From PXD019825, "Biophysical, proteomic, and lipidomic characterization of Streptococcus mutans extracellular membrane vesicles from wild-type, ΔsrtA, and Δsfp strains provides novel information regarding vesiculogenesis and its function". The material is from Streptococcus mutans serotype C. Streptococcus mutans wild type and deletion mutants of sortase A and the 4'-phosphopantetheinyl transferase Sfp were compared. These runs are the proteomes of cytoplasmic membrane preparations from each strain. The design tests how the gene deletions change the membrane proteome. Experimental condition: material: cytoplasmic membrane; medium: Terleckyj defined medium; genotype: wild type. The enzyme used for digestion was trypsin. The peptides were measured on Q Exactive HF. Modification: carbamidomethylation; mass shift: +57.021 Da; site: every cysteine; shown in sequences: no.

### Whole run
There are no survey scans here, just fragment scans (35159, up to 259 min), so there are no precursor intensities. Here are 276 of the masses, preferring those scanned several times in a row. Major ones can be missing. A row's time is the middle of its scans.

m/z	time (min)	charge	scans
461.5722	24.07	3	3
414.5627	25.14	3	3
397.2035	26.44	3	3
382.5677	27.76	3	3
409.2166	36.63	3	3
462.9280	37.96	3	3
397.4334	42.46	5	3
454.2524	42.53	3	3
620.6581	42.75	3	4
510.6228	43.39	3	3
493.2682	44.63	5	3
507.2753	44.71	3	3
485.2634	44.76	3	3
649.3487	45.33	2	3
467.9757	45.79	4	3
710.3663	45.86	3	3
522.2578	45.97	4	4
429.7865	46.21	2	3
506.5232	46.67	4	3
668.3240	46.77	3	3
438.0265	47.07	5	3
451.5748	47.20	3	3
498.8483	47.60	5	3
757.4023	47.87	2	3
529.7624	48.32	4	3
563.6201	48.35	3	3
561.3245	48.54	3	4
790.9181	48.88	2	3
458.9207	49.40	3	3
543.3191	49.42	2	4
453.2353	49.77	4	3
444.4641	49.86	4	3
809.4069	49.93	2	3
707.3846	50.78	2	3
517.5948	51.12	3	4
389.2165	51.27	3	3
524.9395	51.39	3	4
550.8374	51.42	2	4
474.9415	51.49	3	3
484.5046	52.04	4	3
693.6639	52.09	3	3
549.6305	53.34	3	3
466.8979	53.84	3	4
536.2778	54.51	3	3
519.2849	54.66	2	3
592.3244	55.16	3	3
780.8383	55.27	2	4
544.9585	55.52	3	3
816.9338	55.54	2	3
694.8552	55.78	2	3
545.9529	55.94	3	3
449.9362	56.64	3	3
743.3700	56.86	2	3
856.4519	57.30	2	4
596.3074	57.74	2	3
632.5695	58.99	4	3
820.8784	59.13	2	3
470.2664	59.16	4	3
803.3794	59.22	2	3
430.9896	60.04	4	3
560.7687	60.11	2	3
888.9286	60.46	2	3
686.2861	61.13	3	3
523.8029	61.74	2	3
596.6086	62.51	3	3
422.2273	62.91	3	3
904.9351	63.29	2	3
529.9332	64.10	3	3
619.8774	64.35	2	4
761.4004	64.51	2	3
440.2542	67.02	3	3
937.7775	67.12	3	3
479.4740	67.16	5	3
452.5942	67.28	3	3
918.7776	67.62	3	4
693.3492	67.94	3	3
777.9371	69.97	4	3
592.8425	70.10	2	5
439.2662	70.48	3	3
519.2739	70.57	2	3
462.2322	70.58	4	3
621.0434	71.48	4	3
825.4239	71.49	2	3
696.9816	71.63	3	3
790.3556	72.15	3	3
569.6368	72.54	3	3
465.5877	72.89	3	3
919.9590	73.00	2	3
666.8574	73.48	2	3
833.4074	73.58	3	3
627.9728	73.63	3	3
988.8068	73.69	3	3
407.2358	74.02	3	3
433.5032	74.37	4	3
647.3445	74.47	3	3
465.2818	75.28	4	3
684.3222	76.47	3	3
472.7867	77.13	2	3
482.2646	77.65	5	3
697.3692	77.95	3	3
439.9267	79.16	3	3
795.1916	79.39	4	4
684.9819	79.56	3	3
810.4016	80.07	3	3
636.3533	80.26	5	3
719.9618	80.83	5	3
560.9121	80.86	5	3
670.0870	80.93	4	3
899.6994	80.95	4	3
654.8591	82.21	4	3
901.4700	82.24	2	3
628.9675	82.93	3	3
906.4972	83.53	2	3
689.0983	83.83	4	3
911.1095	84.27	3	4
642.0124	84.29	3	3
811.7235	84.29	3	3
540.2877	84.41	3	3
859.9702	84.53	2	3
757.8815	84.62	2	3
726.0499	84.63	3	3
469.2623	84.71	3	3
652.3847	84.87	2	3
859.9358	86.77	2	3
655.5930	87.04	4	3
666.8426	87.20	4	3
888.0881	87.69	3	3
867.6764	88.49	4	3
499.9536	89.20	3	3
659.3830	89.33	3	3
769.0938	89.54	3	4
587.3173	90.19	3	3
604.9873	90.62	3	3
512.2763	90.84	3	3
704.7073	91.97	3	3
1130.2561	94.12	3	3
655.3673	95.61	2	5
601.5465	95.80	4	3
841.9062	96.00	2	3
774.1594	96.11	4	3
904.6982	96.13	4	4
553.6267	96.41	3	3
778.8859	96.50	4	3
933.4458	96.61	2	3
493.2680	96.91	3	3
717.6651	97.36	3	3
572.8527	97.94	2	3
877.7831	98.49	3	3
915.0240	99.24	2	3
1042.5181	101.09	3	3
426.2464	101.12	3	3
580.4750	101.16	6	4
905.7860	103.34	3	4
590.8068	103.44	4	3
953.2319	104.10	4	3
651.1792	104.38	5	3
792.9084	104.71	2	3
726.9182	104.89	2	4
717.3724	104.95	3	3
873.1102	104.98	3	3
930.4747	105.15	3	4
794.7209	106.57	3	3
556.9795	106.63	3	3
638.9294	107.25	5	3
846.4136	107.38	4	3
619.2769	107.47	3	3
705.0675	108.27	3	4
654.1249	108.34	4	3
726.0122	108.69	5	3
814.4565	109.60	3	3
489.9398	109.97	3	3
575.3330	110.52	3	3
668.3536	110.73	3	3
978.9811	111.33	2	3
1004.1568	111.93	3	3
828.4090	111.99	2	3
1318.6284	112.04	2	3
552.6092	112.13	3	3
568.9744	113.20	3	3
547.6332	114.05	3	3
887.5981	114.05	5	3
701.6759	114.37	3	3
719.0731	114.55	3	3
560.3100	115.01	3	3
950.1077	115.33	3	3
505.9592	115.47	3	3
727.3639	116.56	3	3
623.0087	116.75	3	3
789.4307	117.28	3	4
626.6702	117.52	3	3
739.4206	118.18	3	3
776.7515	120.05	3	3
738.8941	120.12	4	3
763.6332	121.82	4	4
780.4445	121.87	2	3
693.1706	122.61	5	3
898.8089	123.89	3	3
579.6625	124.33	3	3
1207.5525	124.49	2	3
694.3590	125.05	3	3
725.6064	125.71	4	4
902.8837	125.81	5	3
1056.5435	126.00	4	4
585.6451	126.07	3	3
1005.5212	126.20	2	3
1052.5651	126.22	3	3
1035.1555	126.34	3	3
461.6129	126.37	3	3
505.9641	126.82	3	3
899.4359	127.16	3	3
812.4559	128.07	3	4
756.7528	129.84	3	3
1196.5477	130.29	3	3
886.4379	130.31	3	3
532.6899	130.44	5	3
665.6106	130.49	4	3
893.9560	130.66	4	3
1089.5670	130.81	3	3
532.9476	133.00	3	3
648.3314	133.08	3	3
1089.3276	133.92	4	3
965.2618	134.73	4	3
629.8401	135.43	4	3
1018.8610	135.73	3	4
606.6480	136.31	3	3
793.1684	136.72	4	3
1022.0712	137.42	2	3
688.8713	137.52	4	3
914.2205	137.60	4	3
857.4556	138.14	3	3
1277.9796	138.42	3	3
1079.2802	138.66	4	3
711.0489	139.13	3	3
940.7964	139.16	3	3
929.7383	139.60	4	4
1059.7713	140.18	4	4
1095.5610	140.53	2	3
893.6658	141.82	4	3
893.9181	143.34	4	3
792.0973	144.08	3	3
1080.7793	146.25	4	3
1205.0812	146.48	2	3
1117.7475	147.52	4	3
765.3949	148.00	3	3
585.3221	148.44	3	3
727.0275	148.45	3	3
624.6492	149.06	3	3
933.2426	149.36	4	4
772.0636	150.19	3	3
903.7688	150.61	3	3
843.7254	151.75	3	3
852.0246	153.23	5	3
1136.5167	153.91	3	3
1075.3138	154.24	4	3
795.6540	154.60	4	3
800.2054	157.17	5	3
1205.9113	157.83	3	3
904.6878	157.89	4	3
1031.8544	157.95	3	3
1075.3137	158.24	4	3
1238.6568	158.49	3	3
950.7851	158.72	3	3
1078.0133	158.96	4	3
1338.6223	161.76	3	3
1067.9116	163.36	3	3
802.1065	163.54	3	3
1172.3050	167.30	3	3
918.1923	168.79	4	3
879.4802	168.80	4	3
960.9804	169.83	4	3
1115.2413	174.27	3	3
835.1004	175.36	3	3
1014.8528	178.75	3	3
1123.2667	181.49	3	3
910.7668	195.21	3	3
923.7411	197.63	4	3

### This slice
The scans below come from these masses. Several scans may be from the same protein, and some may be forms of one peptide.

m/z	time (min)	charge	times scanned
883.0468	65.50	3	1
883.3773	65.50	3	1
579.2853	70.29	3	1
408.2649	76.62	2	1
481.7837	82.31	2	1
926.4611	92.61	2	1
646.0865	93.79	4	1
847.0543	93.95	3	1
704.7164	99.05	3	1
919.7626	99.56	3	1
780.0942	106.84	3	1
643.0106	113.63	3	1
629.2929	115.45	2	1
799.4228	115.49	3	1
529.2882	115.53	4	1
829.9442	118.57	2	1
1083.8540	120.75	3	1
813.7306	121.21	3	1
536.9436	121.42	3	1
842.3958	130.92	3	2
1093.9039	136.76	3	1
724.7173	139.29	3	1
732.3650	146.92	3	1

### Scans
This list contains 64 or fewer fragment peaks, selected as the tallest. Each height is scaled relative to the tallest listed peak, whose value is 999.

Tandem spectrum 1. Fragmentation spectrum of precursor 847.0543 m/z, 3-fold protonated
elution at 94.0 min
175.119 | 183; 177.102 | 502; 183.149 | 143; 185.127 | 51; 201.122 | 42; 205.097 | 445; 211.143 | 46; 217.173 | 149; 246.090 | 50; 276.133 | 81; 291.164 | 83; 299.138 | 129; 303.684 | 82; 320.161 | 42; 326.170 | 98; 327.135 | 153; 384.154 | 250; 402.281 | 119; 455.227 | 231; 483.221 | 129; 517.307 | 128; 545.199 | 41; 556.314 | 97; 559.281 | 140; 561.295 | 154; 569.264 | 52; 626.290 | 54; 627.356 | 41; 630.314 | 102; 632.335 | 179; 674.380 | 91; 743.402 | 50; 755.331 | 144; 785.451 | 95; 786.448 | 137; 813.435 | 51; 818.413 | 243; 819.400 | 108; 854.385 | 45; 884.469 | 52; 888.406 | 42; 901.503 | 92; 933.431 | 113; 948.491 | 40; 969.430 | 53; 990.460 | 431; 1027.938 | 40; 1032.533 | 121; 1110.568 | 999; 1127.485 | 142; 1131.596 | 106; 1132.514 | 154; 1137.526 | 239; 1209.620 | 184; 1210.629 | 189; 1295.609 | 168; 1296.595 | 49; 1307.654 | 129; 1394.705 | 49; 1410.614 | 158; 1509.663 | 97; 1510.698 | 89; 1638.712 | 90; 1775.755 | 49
Possible peptides: {"GFAPIDYHEVDSAFGDWDDVKR": "high, 99%"}
Protein: a variant or close relative of Sucrose phosphorylase (gtfA, P10249)
Assignments: a2 (177.102), b2 (205.097), y8 (990.460), y6 (818.413), y9 (1137.526), y1 (175.119), y5 (632.335), y11 (1295.609), y12 (1410.614), y19(2+) (1132.514), internal-PIDYHE (755.331), y4 (517.307), y3 (402.281), y7 (933.431), internal-PID (326.170), b3 (276.133), internal-PIDYH (626.290), y9(2+) (569.264), y15(2+) (888.406), internal-DYHE (545.199)
Likely interfering peptide: MNTSEVMNIIGNVSGK (2+), giving b2 (246.090), y3 (291.164), y6 (561.295), y7 (674.380), y9 (901.503)

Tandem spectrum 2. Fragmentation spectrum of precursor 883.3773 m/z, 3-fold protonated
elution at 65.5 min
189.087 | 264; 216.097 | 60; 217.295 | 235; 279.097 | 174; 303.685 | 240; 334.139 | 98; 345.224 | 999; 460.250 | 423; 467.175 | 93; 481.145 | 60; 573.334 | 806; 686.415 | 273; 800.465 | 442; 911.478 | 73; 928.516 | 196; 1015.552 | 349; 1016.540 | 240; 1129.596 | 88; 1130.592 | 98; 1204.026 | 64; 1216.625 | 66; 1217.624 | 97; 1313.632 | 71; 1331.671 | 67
Possible peptides: {"STYDSDDTSDETNSNSQNIIDGIR selected as M+1": "medium, 65%", "STYDSDDTSDETN(deam)SNSQNIIDGIR": "very low, 20%"}
Protein: Penicillin-binding protein PBP2A (pbp2a, A0AAX1K1Z5)
Assignments (top candidate): y3 (345.224), y5 (573.334), y7 (800.465), y4 (460.250), y9 (1015.552), y6 (686.415), b2 (189.087), y8 (928.516), internal-YD (279.097), b3-18 (334.139), y10+i (1130.592), y11+i (1217.624), b4 (467.175), y10 (1129.596), y12-17 (1313.632), y11 (1216.625), internal-TN (216.097)

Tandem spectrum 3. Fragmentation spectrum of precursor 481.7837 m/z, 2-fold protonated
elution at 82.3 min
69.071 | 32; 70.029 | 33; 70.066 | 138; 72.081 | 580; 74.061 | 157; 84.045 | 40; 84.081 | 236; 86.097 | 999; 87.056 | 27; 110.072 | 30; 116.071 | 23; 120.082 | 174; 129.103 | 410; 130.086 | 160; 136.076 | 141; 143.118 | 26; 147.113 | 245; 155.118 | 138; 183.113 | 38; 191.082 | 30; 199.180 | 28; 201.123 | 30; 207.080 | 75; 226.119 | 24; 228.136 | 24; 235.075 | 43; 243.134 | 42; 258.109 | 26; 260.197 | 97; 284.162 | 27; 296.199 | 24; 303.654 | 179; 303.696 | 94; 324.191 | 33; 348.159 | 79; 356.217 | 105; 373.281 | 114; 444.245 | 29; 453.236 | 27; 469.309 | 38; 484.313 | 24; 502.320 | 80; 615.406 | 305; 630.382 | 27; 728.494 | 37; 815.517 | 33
Possible peptides: {"M(ox)SILELLK": "high, 99%"}
Protein: Penicillin-binding protein PBP2A (pbp2a, A0AAX1K1Z5)
Assignments: immonium L/I (86.097), y1-18 (129.103), y5 (615.406), y1 (147.113), immonium K-17 (84.081), y1-17 (130.086), y3 (373.281), internal-ILE (356.217), y2 (260.197), y4 (502.320), b3 (348.159), a2 (207.080), b2 (235.075), internal-LE (243.134), immonium E-18 (84.045), internal-SI-18 (183.113), y6 (728.494), y7 (815.517), internal-SI (201.123), b3-64 (284.162), y4-18 (484.313)

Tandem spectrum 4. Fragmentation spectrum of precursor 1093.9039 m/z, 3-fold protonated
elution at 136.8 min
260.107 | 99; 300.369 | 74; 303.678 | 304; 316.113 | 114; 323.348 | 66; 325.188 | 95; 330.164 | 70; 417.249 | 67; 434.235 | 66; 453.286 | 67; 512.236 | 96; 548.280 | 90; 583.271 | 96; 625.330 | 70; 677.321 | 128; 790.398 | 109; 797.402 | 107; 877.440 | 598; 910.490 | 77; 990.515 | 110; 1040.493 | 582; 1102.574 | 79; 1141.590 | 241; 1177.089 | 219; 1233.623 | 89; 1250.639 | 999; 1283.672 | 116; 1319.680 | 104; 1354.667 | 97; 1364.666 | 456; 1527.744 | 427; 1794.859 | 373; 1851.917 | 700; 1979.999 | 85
Possible peptides: {"LTLDEAATLAGMLKGPGIYNPLYSIENATSR": "fairly high, 90%"}
Protein: Penicillin-binding protein PBP2A (pbp2a, A0AAX1K1Z5)
Assignments: y11 (1250.639), y17 (1851.917), y8 (877.440), y9 (1040.493), y12 (1364.666), y13 (1527.744), y6 (677.321), y24(2+) (1283.672), internal-DEA (316.113), y18(2+) (990.515), y7 (790.398), b8-18 (797.402), internal-AGM (260.107), y9-17(2+) (512.236), internal-NPL (325.188), y5 (548.280), y11-17 (1233.623), y18 (1979.999), b9-18 (910.490), b6-18 (625.330), y6-18(2+) (330.164), y4 (434.235)

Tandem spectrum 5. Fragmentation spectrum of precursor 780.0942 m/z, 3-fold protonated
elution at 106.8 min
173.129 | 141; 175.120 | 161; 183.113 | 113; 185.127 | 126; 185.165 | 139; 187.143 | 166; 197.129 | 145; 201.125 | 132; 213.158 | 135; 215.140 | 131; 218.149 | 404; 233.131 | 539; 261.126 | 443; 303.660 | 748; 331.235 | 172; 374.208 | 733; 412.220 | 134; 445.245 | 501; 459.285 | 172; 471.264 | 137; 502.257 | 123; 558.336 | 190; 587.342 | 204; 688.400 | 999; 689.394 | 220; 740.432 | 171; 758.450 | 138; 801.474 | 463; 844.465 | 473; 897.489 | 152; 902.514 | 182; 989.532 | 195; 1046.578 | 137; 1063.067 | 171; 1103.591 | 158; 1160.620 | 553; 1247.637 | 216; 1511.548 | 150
Possible peptides: {"M(ox)LLAIVTLGYSGGGSTITQQLAK": "high, 99%"}
Protein: Penicillin-binding protein PBP2A (pbp2a, A0AAX1K1Z5)
Assignments: y6 (688.400), b3 (374.208), y12 (1160.620), a2 (233.131), b4 (445.245), y7 (801.474), b2 (261.126), y2 (218.149), y13 (1247.637), y5 (587.342), b5 (558.336), y8 (902.514), y3 (331.235), y4 (459.285), b7-18 (740.432), internal-TL-28 (187.143), y11 (1103.591), b2-64 (197.129), internal-IV-28 (185.165), b7 (758.450), y10 (1046.578), internal-IV (213.158), y2-17 (201.125), internal-TL (215.140), internal-LA (185.127)

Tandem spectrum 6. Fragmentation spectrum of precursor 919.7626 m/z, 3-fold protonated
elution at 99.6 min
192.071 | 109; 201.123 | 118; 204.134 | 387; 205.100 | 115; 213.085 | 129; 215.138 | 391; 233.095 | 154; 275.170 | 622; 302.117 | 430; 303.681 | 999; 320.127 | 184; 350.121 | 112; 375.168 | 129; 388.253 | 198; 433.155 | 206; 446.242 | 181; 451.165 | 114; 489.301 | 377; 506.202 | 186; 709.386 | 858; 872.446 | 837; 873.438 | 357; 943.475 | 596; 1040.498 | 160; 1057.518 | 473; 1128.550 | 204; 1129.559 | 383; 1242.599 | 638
Possible peptides: {"MTSMMLGTFSNGTGVNANAYGYTLAGK": "high, 99%"}
Protein: Penicillin-binding protein PBP2A (pbp2a, A0AAX1K1Z5)
Assignments: y7 (709.386), y8 (872.446), y12 (1242.599), y3 (275.170), y9 (943.475), y10 (1057.518), b3-18 (302.117), internal-TL (215.138), y2 (204.134), y5 (489.301), b4-18 (433.155), y11 (1128.550), y4 (388.253), b3 (320.127), y10-17 (1040.498), b2 (233.095), a2 (205.100), b4 (451.165), internal-SMM (350.121)

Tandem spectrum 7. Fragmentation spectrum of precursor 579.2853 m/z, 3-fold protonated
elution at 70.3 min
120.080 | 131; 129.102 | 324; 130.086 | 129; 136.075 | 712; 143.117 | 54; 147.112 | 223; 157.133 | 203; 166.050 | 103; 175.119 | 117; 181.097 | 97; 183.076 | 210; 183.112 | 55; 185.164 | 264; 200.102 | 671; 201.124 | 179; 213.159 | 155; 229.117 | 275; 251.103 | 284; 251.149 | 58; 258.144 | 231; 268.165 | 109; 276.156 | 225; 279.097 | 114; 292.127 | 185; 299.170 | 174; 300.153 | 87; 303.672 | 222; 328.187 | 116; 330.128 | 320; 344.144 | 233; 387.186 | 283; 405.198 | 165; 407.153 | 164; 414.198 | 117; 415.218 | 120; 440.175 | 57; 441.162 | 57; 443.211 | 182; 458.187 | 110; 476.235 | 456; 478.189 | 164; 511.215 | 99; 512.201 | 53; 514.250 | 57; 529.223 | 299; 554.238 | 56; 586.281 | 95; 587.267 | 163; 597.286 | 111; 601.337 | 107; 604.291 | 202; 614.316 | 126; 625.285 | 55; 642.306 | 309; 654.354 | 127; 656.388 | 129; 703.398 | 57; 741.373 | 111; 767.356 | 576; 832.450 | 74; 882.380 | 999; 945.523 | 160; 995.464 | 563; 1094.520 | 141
Possible peptides: {"AQVDDIVIDYQAEEK": "high, 99%"}
Protein: YtxH domain-containing protein (IGS65_004275, A0AAX1K5R0)
Assignments: y7 (882.380), immonium Y (136.075), b2 (200.102), y6 (767.356), y8 (995.464), y4 (476.235), y1-18 (129.102), internal-VDD (330.128), b6 (642.306), b5 (529.223), internal-DY-28 (251.103), y3-18 (387.186), internal-DI (229.117), internal-IV-28 (185.164), internal-DDI (344.144), y2-18 (258.144), y2 (276.156), y1 (147.112), b2-17 (183.076), y5 (604.291), internal-YQ (292.127), internal-VDDI (443.211), internal-DI-28 (201.124), b3 (299.170), y3 (405.198), internal-DYQA (478.189), internal-DYQ (407.153), y5-17 (587.267), internal-IV (213.159), y1-17 (130.086), a6 (614.316), b4 (414.198), internal-DIV (328.187), internal-DY (279.097), b7 (741.373), internal-QVDD (458.187), b5-18 (511.215), y5-18 (586.281), b6-17 (625.285), b5-17 (512.201)

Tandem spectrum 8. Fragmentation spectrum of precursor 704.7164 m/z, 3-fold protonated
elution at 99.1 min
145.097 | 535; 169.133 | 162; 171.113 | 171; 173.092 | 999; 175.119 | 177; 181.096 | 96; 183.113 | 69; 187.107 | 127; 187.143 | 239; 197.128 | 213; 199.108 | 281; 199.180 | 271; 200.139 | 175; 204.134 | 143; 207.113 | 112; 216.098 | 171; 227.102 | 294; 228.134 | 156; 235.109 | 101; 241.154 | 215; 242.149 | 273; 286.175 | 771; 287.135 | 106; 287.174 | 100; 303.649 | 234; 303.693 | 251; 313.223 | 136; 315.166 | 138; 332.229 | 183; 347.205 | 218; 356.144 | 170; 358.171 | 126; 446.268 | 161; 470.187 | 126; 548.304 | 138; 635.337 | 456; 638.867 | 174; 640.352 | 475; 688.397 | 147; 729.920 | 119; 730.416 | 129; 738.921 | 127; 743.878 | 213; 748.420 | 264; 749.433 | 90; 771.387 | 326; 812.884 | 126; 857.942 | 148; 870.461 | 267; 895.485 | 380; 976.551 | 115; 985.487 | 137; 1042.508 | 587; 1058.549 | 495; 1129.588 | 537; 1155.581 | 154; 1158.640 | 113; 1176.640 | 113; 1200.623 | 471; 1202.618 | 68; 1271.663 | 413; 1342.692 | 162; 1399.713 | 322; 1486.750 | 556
Possible peptides: {"TAIIGAVSGAAAAYFLSTDKGK": "high, 99%"}
Protein: YtxH domain-containing protein (IGS65_004275, A0AAX1K5R0)
Assignments: b2 (173.092), b3 (286.175), y15 (1486.750), y10 (1129.588), a2 (145.097), y9 (1058.549), y11 (1200.623), y6 (635.337), y12 (1271.663), y8 (895.485), y14 (1399.713), internal-IGA (242.149), y7 (748.420), y15(2+) (743.878), y3 (332.229), internal-SGA (216.098), internal-IG (171.113), y13 (1342.692), internal-GAV (228.134), y2 (204.134), internal-GAVS (315.166), y5 (548.304), y2-17 (187.107), internal-AY-28 (207.113), internal-SGAA (287.135), internal-AY (235.109)

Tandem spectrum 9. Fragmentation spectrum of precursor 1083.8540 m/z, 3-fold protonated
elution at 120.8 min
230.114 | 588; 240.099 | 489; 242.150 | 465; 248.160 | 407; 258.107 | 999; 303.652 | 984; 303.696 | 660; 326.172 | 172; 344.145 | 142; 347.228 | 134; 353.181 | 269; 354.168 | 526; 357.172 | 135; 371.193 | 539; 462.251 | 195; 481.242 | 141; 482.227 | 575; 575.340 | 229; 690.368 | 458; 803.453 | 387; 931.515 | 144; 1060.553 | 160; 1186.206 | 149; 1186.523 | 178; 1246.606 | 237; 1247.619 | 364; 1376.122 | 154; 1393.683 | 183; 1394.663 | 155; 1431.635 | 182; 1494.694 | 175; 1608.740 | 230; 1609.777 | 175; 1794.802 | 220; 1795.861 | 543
Possible peptides: {"QEIQFADGSVEHLWN(deam)TFGEEQIDLDVTK": "low, 55%", "QEIQFADGSVEHLWNTFGEEQIDLDVTK selected as M+1": "very low, 30%"}
Deamidation and a 13C precursor both add about 1 Da.
Protein: Sucrose phosphorylase (gtfA, P10249)
Assignments (top candidate): b2 (258.107), a2 (230.114), b4-17 (482.227), y15 (1795.861), b3 (371.193), b3-17 (354.168), b2-18 (240.099), internal-IQ (242.150), y6 (690.368), y2 (248.160), y7 (803.453), y11+i (1247.619), b3-18 (353.181), y11 (1246.606), y5 (575.340), y4 (462.251), y12 (1393.683), y25-17(2+) (1431.635), b11-18 (1186.523), y14 (1609.777), y9 (1060.553), b24(2+) (1394.663), y24(2+) (1376.122), y8 (931.515), internal-DLD (344.145), b4-18 (481.242), y3 (347.228)

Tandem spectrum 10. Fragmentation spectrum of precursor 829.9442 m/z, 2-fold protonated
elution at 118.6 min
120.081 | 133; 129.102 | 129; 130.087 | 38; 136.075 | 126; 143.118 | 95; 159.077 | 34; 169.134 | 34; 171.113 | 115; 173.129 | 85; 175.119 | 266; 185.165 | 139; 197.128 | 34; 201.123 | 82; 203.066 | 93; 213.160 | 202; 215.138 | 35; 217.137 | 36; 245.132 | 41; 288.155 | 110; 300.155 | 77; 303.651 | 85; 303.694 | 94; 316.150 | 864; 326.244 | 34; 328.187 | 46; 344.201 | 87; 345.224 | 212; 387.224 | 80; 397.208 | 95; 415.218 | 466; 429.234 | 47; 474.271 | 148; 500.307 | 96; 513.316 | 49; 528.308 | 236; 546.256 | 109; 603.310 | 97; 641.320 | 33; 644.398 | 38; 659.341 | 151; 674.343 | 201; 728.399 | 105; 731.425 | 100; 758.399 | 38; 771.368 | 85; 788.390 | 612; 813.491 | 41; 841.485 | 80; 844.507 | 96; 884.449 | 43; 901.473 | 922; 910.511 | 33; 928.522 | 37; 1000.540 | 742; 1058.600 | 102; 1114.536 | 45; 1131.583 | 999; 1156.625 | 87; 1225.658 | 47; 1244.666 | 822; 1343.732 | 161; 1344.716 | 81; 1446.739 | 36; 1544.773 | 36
Possible peptides: {"SDIVLMVLNAEEGIR": "high, 99%"}
Protein: GTPase Der (der, Q8DS90)
Assignments: y10 (1131.583), y8 (901.473), b3 (316.150), y11 (1244.666), y9 (1000.540), y7 (788.390), b4 (415.218), y1 (175.119), b5 (528.308), y3 (345.224), internal-IV (213.160), y6 (674.343), y12 (1343.732), b6 (659.341), y4 (474.271), internal-IV-28 (185.165), internal-GI (171.113), a3 (288.155), y5 (603.310), a5 (500.307), internal-GI-28 (143.118), b4-18 (397.208), b2 (203.066), internal-VLM (344.201), y7-17 (771.368), a4 (387.224), internal-EGI (300.155), internal-DIV (328.187), y8-17 (884.449), internal-LM (245.132), internal-LM-28 (217.137), internal-IVL (326.244)

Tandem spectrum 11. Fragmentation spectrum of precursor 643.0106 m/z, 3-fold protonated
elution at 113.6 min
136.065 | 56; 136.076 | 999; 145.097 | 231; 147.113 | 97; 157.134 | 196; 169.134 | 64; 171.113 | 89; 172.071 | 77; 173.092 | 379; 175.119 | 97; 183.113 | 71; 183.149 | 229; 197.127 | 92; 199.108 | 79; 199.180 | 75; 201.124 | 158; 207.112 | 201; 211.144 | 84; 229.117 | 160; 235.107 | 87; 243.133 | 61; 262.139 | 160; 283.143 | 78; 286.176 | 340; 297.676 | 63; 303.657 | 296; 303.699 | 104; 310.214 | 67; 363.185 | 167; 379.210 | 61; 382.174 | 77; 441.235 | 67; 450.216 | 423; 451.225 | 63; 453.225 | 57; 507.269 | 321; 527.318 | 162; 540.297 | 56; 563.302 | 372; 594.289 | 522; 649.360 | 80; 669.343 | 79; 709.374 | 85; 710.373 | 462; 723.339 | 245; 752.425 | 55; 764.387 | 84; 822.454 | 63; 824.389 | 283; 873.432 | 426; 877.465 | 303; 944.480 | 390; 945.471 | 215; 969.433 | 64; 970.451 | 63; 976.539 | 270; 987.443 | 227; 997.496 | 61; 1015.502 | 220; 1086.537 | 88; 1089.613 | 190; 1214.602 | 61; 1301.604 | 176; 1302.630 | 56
Relative to scan 8, the neutral mass is about 185.12 Da lighter. Shared peaks include that scan's b2 and b3. Shifted by that mass: that scan's y3 to 147.113 (y1 here), y5 to 363.185 (y3 here), y6 to 450.216 (y4 here), y7 to 563.302 (y5 here), y8 to 710.373 (y6 here).
Possible peptides: {"TAIIGAVSGAAAAYFLSTDK": "high, 99%"}
Protein: YtxH domain-containing protein (IGS65_004275, A0AAX1K5R0)
Assignments: immonium Y (136.076), y6 (710.373), y7 (873.432), y4 (450.216), y8 (944.480), b2 (173.092), y5 (563.302), b3 (286.176), a2 (145.097), y9 (1015.502), internal-AY-28 (207.112), y3 (363.185), b6 (527.318), y2 (262.139), internal-LS (201.124), y1 (147.113), internal-IG (171.113), y10 (1086.537), internal-AY (235.107), internal-AYF (382.174), internal-LS-18 (183.113), y9-18 (997.496), y12 (1214.602), b9-18 (752.425)
Likely interfering peptide: GNPTLEVEVYTESGAFGR (3+), giving b2 (172.071), y1 (175.119), y3 (379.210), y5 (507.269), y7 (723.339), y8 (824.389)

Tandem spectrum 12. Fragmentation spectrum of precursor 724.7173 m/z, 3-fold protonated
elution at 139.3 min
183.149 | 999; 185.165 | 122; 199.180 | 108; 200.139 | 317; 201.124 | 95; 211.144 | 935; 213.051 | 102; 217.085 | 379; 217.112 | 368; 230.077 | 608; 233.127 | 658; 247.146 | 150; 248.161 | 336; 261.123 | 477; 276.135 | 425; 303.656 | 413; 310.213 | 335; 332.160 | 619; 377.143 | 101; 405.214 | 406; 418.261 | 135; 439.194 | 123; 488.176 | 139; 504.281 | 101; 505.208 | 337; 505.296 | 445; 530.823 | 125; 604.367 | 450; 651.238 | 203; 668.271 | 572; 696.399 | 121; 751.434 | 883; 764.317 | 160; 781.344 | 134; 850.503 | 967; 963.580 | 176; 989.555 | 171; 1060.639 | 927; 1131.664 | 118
Possible peptides: {"DNFQYIPYAPIVFVSAVTK": "high, 99%"}
Protein: GTPase Der (der, Q8DS90)
Assignments: internal-IP-28 (183.149), y8 (850.503), internal-IP (211.144), y10 (1060.639), y7 (751.434), internal-PY-28 (233.127), internal-PYA (332.160), b2 (230.077), b5 (668.271), internal-PY (261.123), y6 (604.367), y5 (505.296), internal-FQ (276.135), internal-QYI (405.214), b4 (505.208), y2 (248.161), internal-PIV (310.213), b5-17 (651.238), y9 (963.580), b6-17 (764.317), internal-VF (247.146), b4-17 (488.176), y4 (418.261), b6 (781.344), y10(2+) (530.823), internal-FQY (439.194), y13(2+) (696.399), y11 (1131.664), b2-17 (213.051), b3 (377.143), y4-17(2+) (201.124)

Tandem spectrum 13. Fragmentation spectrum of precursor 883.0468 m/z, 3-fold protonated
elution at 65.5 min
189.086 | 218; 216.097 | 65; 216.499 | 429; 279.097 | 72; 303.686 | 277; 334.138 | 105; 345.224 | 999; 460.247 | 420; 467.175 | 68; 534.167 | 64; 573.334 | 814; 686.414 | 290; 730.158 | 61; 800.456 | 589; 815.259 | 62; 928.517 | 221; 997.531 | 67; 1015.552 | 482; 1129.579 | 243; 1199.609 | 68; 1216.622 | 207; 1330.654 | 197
Possible peptides: {"STYDSDDTSDETNSNSQNIIDGIR": "high, 99%"}
Protein: Penicillin-binding protein PBP2A (pbp2a, A0AAX1K1Z5)
Assignments: y3 (345.224), y5 (573.334), y7 (800.456), y9 (1015.552), y4 (460.247), y6 (686.414), y10 (1129.579), y8 (928.517), b2 (189.086), y11 (1216.622), y12 (1330.654), b3-18 (334.138), internal-YD (279.097), b4 (467.175), y11-17 (1199.609), y9-18 (997.531), internal-TN (216.097)

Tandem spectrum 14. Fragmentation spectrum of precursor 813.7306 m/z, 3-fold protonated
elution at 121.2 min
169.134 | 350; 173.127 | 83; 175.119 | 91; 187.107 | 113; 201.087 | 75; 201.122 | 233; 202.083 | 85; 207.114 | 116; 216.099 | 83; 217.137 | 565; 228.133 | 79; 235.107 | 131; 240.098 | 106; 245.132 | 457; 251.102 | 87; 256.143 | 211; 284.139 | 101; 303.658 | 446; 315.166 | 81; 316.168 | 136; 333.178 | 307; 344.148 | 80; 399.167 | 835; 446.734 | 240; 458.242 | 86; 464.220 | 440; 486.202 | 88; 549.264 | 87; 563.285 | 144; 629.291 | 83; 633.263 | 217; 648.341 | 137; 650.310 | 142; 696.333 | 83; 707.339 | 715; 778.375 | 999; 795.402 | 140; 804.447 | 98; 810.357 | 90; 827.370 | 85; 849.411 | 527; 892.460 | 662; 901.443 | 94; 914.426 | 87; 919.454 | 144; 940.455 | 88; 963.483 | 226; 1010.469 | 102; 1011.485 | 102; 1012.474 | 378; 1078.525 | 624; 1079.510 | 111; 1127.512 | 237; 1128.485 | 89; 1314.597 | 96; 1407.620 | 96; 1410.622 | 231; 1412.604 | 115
Possible peptides: {"QFSIIDTGGIDDVDAPFMEQIK": "fairly high, 90%"}
Protein: GTPase Der (der, Q8DS90)
Assignments: y6-17 (778.375), y7 (892.460), y9 (1078.525), y7(2+) (446.734), y8 (963.483), b9 (919.454), y6 (795.402), y5 (648.341), internal-APF (316.168), b9-18 (901.443), b4-18 (458.242), internal-TGG (216.099), internal-IDD (344.148), internal-GGI (228.133)

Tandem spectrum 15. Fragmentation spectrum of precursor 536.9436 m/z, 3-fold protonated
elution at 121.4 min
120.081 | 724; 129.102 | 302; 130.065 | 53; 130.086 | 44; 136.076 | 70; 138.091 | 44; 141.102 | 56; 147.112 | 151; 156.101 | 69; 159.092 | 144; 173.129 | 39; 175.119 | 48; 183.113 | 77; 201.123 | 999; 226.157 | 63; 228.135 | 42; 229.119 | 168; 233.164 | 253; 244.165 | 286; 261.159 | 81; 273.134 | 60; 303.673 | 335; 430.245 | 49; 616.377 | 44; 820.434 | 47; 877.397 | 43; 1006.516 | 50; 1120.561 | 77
Possible peptides: {"DLFLNWDKFWPK": "high, 99%"}
Protein: Sucrose phosphorylase (gtfA, P10249)
Assignments: a2 (201.123), immonium F (120.081), y1-18 (129.102), y2 (244.165), internal-LF-28 (233.164), b2 (229.119), y1 (147.112), immonium W (159.092), internal-LF (261.159), y8 (1120.561), y2-18 (226.157), y7 (1006.516), y3 (430.245), y6 (820.434), y1-17 (130.086), internal-LN (228.135)

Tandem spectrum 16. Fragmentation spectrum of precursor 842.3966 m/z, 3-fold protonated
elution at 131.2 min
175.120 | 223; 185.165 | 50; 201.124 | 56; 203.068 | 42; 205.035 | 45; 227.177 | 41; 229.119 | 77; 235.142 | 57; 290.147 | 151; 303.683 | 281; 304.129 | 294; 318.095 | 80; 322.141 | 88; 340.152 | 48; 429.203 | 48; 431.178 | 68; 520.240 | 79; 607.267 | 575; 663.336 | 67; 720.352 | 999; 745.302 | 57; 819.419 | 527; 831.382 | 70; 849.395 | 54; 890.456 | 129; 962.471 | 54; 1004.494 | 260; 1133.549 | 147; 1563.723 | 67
Possible peptides: {"GTYVELDAISDDLENAVISTEDR": "fairly high, 90%"}
Protein: Penicillin-binding protein PBP2A (pbp2a, A0AAX1K1Z5)
Assignments: y6 (720.352), y5 (607.267), y7 (819.419), b3-18 (304.129), y9 (1004.494), y1 (175.120), y2 (290.147), y10 (1133.549), y8 (890.456), b3 (322.141), internal-SDD (318.095), y4 (520.240), internal-VE (229.119), b8-18 (831.382), internal-ISDD (431.178), y14 (1563.723), b6 (663.336), internal-IS (201.124), b8 (849.395), b9 (962.471), internal-SD (203.068)

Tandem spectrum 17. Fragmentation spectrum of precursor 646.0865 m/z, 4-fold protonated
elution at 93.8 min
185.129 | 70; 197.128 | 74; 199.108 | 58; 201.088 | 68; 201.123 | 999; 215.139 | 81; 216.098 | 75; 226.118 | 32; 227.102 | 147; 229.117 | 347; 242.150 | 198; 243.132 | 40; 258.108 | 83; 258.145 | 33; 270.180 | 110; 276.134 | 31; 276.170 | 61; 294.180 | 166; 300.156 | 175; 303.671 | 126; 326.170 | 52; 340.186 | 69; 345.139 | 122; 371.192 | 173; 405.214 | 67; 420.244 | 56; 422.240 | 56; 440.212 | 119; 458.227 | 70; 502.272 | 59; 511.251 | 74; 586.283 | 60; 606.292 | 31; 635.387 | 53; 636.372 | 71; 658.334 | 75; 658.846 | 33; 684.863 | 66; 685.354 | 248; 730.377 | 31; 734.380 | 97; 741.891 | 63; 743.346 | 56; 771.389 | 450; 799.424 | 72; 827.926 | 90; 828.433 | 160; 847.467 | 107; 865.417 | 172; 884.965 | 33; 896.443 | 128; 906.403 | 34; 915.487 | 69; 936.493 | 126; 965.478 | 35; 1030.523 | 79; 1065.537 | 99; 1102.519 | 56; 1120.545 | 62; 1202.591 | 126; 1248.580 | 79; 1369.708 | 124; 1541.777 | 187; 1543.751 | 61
Possible peptides: {"DIAAVSGAEILPEIHEHYTIQFK": "high, 98%"}
Protein: Sucrose phosphorylase (gtfA, P10249)
Assignments: a2 (201.123), y12(2+) (771.389), b2 (229.117), b8 (685.354), internal-IQ (242.150), y12 (1541.777), b3 (300.156), b4 (371.192), y2 (294.180), y13(2+)+i (828.433), internal-PE (227.102), y9 (1202.591), y7 (936.493), internal-SGAE (345.139), y8 (1065.537), y13(2+) (827.926), internal-GAE (258.108), internal-TI (215.139), y10(2+) (658.334), internal-SGA (216.098), internal-TI-18 (197.128), y6 (799.424), y5 (636.372), internal-IA (185.129), internal-LPE (340.186), internal-AE (201.088), y3-17 (405.214), y2-18 (276.170), internal-PE-28 (199.108), y3 (422.240), internal-PEIHEH (743.346), internal-EI (243.132), internal-AVS (258.145), internal-QF (276.134)

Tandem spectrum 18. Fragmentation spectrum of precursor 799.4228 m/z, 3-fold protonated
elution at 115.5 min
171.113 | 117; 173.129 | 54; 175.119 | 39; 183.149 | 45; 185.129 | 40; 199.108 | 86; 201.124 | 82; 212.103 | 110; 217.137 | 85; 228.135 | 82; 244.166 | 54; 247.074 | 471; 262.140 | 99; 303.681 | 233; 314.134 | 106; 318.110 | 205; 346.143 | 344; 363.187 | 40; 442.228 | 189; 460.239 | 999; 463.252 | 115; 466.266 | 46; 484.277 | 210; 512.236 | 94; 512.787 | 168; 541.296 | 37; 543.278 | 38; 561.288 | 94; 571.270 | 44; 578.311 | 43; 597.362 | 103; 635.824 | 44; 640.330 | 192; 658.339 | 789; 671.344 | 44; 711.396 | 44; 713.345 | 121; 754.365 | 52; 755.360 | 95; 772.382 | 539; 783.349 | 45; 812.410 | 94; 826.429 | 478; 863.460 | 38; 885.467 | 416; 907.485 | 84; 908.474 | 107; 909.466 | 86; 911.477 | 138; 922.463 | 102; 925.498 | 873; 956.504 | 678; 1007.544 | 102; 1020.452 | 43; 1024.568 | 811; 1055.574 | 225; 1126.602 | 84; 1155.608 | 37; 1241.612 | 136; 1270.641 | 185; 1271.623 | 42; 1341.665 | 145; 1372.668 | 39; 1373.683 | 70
Possible peptides: {"IP(ox)SAVLNDVVMDAVAINPTPTDK": "fairly high, 90%"}
Protein: GTPase Der (der, Q8DS90)
Assignments: y4 (460.239), b9 (925.498), b10 (1024.568), y6 (658.339), y9 (956.504), y7 (772.382), b8 (826.429), internal-MD (247.074), y8 (885.467), internal-VMD (346.143), y10 (1055.574), b5 (484.277), internal-MDA (318.110), y6-18 (640.330), y4-18 (442.228), b12 (1270.641), b13 (1341.665), internal-AV (171.113), internal-NP (212.103), b9-17 (908.474), internal-PTD (314.134), b6 (597.362), b10-17 (1007.544), y2 (262.140), y7-17 (755.360), y5 (561.288), internal-PTPTD (512.236), internal-PT (199.108), y11 (1126.602), b9-18 (907.485), internal-LN (228.135), y7-18 (754.365), b5-18 (466.266), b7 (711.396), y3 (363.187), internal-AI (185.129), y13 (1372.668), y5-18 (543.278), b11 (1155.608)

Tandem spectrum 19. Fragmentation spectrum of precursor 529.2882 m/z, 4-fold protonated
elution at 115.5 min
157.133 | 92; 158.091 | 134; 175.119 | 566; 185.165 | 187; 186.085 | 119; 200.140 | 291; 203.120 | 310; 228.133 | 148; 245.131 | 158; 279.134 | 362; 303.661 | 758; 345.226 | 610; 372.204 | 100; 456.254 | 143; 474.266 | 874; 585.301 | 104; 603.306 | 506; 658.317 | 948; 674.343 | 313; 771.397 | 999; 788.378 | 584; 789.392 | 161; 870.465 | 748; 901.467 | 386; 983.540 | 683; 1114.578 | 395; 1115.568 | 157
Compared with scan 10, the neutral mass is about 455.25 Da heavier. The peaks in common include scan 10's y1, y3, y4, y5, y6, y7 and y8. Moved by the same mass: scan 10's b2 to 658.317 (b6 here), b3 to 771.397 (b7 here), b4 to 870.465 (b8 here), b5 to 983.540 (b9 here), b6 to 1114.578 (b10 here).
Possible peptides: {"AIDRSDIVLMVLNAEEGIR": "high, 99%"}
Protein: GTPase Der (der, Q8DS90)
Assignments: b7 (771.397), b6 (658.317), y4 (474.266), b8 (870.465), b9 (983.540), y3 (345.226), y7 (788.378), y1 (175.119), y5 (603.306), b10 (1114.578), y8 (901.467), y6 (674.343), internal-LN-28 (200.140), internal-LM (245.131), internal-LN (228.133), b4 (456.254), y1-17 (158.091), internal-NA (186.085), y5-18 (585.301), a2 (157.133)

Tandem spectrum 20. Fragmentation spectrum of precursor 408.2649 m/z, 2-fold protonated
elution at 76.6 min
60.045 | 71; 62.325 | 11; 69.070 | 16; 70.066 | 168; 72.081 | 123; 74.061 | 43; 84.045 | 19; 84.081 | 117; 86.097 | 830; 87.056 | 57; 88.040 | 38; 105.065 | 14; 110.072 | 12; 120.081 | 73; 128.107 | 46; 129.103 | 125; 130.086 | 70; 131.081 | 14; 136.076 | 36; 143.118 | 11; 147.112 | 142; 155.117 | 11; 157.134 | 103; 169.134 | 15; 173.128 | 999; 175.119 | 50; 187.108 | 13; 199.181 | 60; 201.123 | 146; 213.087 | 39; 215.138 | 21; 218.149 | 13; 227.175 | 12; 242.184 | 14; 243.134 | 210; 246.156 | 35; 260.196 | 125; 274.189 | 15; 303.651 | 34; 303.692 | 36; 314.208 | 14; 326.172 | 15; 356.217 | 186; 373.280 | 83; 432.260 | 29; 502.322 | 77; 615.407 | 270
Against scan 3, the neutral mass is about 147.04 Da lighter. The peaks in common include that scan's y1, y2, y3, y4 and y5. Shifted by that mass: that scan's b3 to 201.123 (b2 here).
Possible peptides: {"SILELLK": "high, 99%"}
Protein: Penicillin-binding protein PBP2A (pbp2a, A0AAX1K1Z5)
Assignments: a2 (173.128), immonium L/I (86.097), y5 (615.407), internal-LE (243.134), internal-ILE (356.217), b2 (201.123), y1 (147.112), y2 (260.196), y1-18 (129.103), immonium K-17 (84.081), y3 (373.280), y4 (502.322), a1 (60.045), y1-17 (130.086), internal-IL-28 (199.181), internal-LE-28 (215.138), immonium E-18 (84.045), b3 (314.208), y2-18 (242.184), internal-IL (227.175)

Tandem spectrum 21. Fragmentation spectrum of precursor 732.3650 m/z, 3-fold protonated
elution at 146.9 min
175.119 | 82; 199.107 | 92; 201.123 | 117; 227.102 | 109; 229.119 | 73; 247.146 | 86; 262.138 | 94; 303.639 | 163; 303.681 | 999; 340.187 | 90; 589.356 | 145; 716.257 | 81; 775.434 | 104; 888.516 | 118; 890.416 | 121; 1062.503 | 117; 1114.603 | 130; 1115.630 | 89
Possible peptides: {"LDTNDFFVEPEIWTLLDK": "fairly high, 90%"}
Protein: Sucrose phosphorylase (gtfA, P10249)
Assignments: y5 (589.356), y9 (1114.603), y7 (888.516), a2 (201.123), y6 (775.434), y2 (262.138), internal-PEI (340.187), b2 (229.119)

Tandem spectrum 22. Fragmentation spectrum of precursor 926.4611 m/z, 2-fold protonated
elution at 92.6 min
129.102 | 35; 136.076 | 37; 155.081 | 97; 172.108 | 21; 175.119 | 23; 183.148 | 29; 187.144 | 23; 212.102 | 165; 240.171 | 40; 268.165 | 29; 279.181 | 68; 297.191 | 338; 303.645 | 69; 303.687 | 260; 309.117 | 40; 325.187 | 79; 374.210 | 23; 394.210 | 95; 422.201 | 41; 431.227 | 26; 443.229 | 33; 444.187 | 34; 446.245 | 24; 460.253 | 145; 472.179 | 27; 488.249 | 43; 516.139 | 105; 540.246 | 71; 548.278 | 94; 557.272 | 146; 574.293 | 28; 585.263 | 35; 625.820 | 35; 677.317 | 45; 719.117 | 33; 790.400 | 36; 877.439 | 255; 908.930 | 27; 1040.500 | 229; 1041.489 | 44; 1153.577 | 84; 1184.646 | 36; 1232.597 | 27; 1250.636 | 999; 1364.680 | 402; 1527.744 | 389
Against scan 4, this peptide measures about 1427.78 Da lighter. Shared peaks include scan 4's y5, y6, y7, y8, y9, y11, y12 and y13.
Possible peptides: {"GPGIYNPLYSIENATSR": "high, 99%"}
Protein: Penicillin-binding protein PBP2A (pbp2a, A0AAX1K1Z5)
Assignments: y11 (1250.636), y12 (1364.680), y13 (1527.744), a4 (297.191), y8 (877.439), y9 (1040.500), b3 (212.102), a5 (460.253), b2 (155.081), y5 (548.278), y10 (1153.577), b4 (325.187), y6 (677.317), b5 (488.249), immonium Y (136.076), y7 (790.400), b6-17 (585.263), y11(2+) (625.820), internal-PGI (268.165), internal-PGIY (431.227), y1 (175.119), internal-PLY (374.210)

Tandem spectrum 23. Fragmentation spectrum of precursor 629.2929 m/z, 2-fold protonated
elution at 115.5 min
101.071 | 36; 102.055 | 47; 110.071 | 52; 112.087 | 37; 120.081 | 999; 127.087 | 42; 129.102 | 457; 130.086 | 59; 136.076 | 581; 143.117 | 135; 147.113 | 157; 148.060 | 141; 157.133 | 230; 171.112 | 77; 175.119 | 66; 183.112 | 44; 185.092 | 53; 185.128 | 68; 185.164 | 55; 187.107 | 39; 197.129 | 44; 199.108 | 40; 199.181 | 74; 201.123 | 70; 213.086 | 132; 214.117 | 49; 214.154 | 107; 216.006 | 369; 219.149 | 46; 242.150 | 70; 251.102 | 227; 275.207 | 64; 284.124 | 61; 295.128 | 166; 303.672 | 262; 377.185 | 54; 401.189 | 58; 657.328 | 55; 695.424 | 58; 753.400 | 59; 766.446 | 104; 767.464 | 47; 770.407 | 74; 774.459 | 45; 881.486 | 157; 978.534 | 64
Possible peptides: {"VWDSVVNYFE": "very low, 25%"}
Protein: Penicillin-binding protein PBP2A (pbp2a, A0AAX1K1Z5), if the peptide is right
Assignments: immonium F (120.081), immonium Y (136.076), y2 (295.128), y1 (148.060), b3 (401.189), internal-VNY (377.185), immonium E (102.055)

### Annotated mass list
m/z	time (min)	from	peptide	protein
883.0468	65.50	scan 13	STYDSDDTSDETNSNSQNIIDGIR	pbp2a
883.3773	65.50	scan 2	STYDSDDTSDETNSNSQNIIDGIR selected as M+1 (modification uncertain)	pbp2a
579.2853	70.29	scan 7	AQVDDIVIDYQAEEK	YtxH domain-containing protein (A0AAX1K5R0)
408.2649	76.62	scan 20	SILELLK	pbp2a
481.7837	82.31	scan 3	M(ox)SILELLK	pbp2a
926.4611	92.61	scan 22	GPGIYNPLYSIENATSR	pbp2a
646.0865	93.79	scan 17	DIAAVSGAEILPEIHEHYTIQFK	gtfA
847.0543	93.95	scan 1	GFAPIDYHEVDSAFGDWDDVKR	a variant or close relative of gtfA
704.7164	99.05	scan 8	TAIIGAVSGAAAAYFLSTDKGK	YtxH domain-containing protein (A0AAX1K5R0)
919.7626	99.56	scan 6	MTSMMLGTFSNGTGVNANAYGYTLAGK	pbp2a
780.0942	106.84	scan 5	M(ox)LLAIVTLGYSGGGSTITQQLAK	pbp2a
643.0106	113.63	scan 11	TAIIGAVSGAAAAYFLSTDK	YtxH domain-containing protein (A0AAX1K5R0)
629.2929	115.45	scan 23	VWDSVVNYFE (only a guess)	pbp2a, if the peptide is right
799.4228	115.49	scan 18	IP(ox)SAVLNDVVMDAVAINPTPTDK	der
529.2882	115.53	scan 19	AIDRSDIVLMVLNAEEGIR	der
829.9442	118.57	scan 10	SDIVLMVLNAEEGIR	der
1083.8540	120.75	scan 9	QEIQFADGSVEHLWN(deam)TFGEEQIDLDVTK (uncertain)	gtfA
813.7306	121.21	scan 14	QFSIIDTGGIDDVDAPFMEQIK	der
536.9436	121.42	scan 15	DLFLNWDKFWPK	gtfA
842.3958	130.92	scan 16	GTYVELDAISDDLENAVISTEDR	pbp2a
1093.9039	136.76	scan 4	LTLDEAATLAGMLKGPGIYNPLYSIENATSR	pbp2a
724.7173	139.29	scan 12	DNFQYIPYAPIVFVSAVTK	der
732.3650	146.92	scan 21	LDTNDFFVEPEIWTLLDK	gtfA

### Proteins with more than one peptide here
- Scans 1, 9, 15, 17 and 21: 5 peptides of Sucrose phosphorylase (gtfA, P10249) or of its close relatives.
- Scans 2, 3, 4, 5, 6, 13, 16, 20 and 22: 8 peptides of Penicillin-binding protein PBP2A (pbp2a, A0AAX1K1Z5). These scans cover residues 1-8, 138-160, 173-195, 259-289, 591-617 and 700-723 of its 758 residues. Scan 23 may belong here too.
- Scans 7, 8 and 11: 3 peptides of YtxH domain-containing protein (IGS65_004275, A0AAX1K5R0). These scans cover residues 7-28 and 133-147 of its 151 residues.
- Scans 10, 12, 14, 18 and 19: 5 peptides of GTPase Der (der, Q8DS90). These scans cover residues 52-73, 254-272, 315-333 and 354-376 of its 436 residues.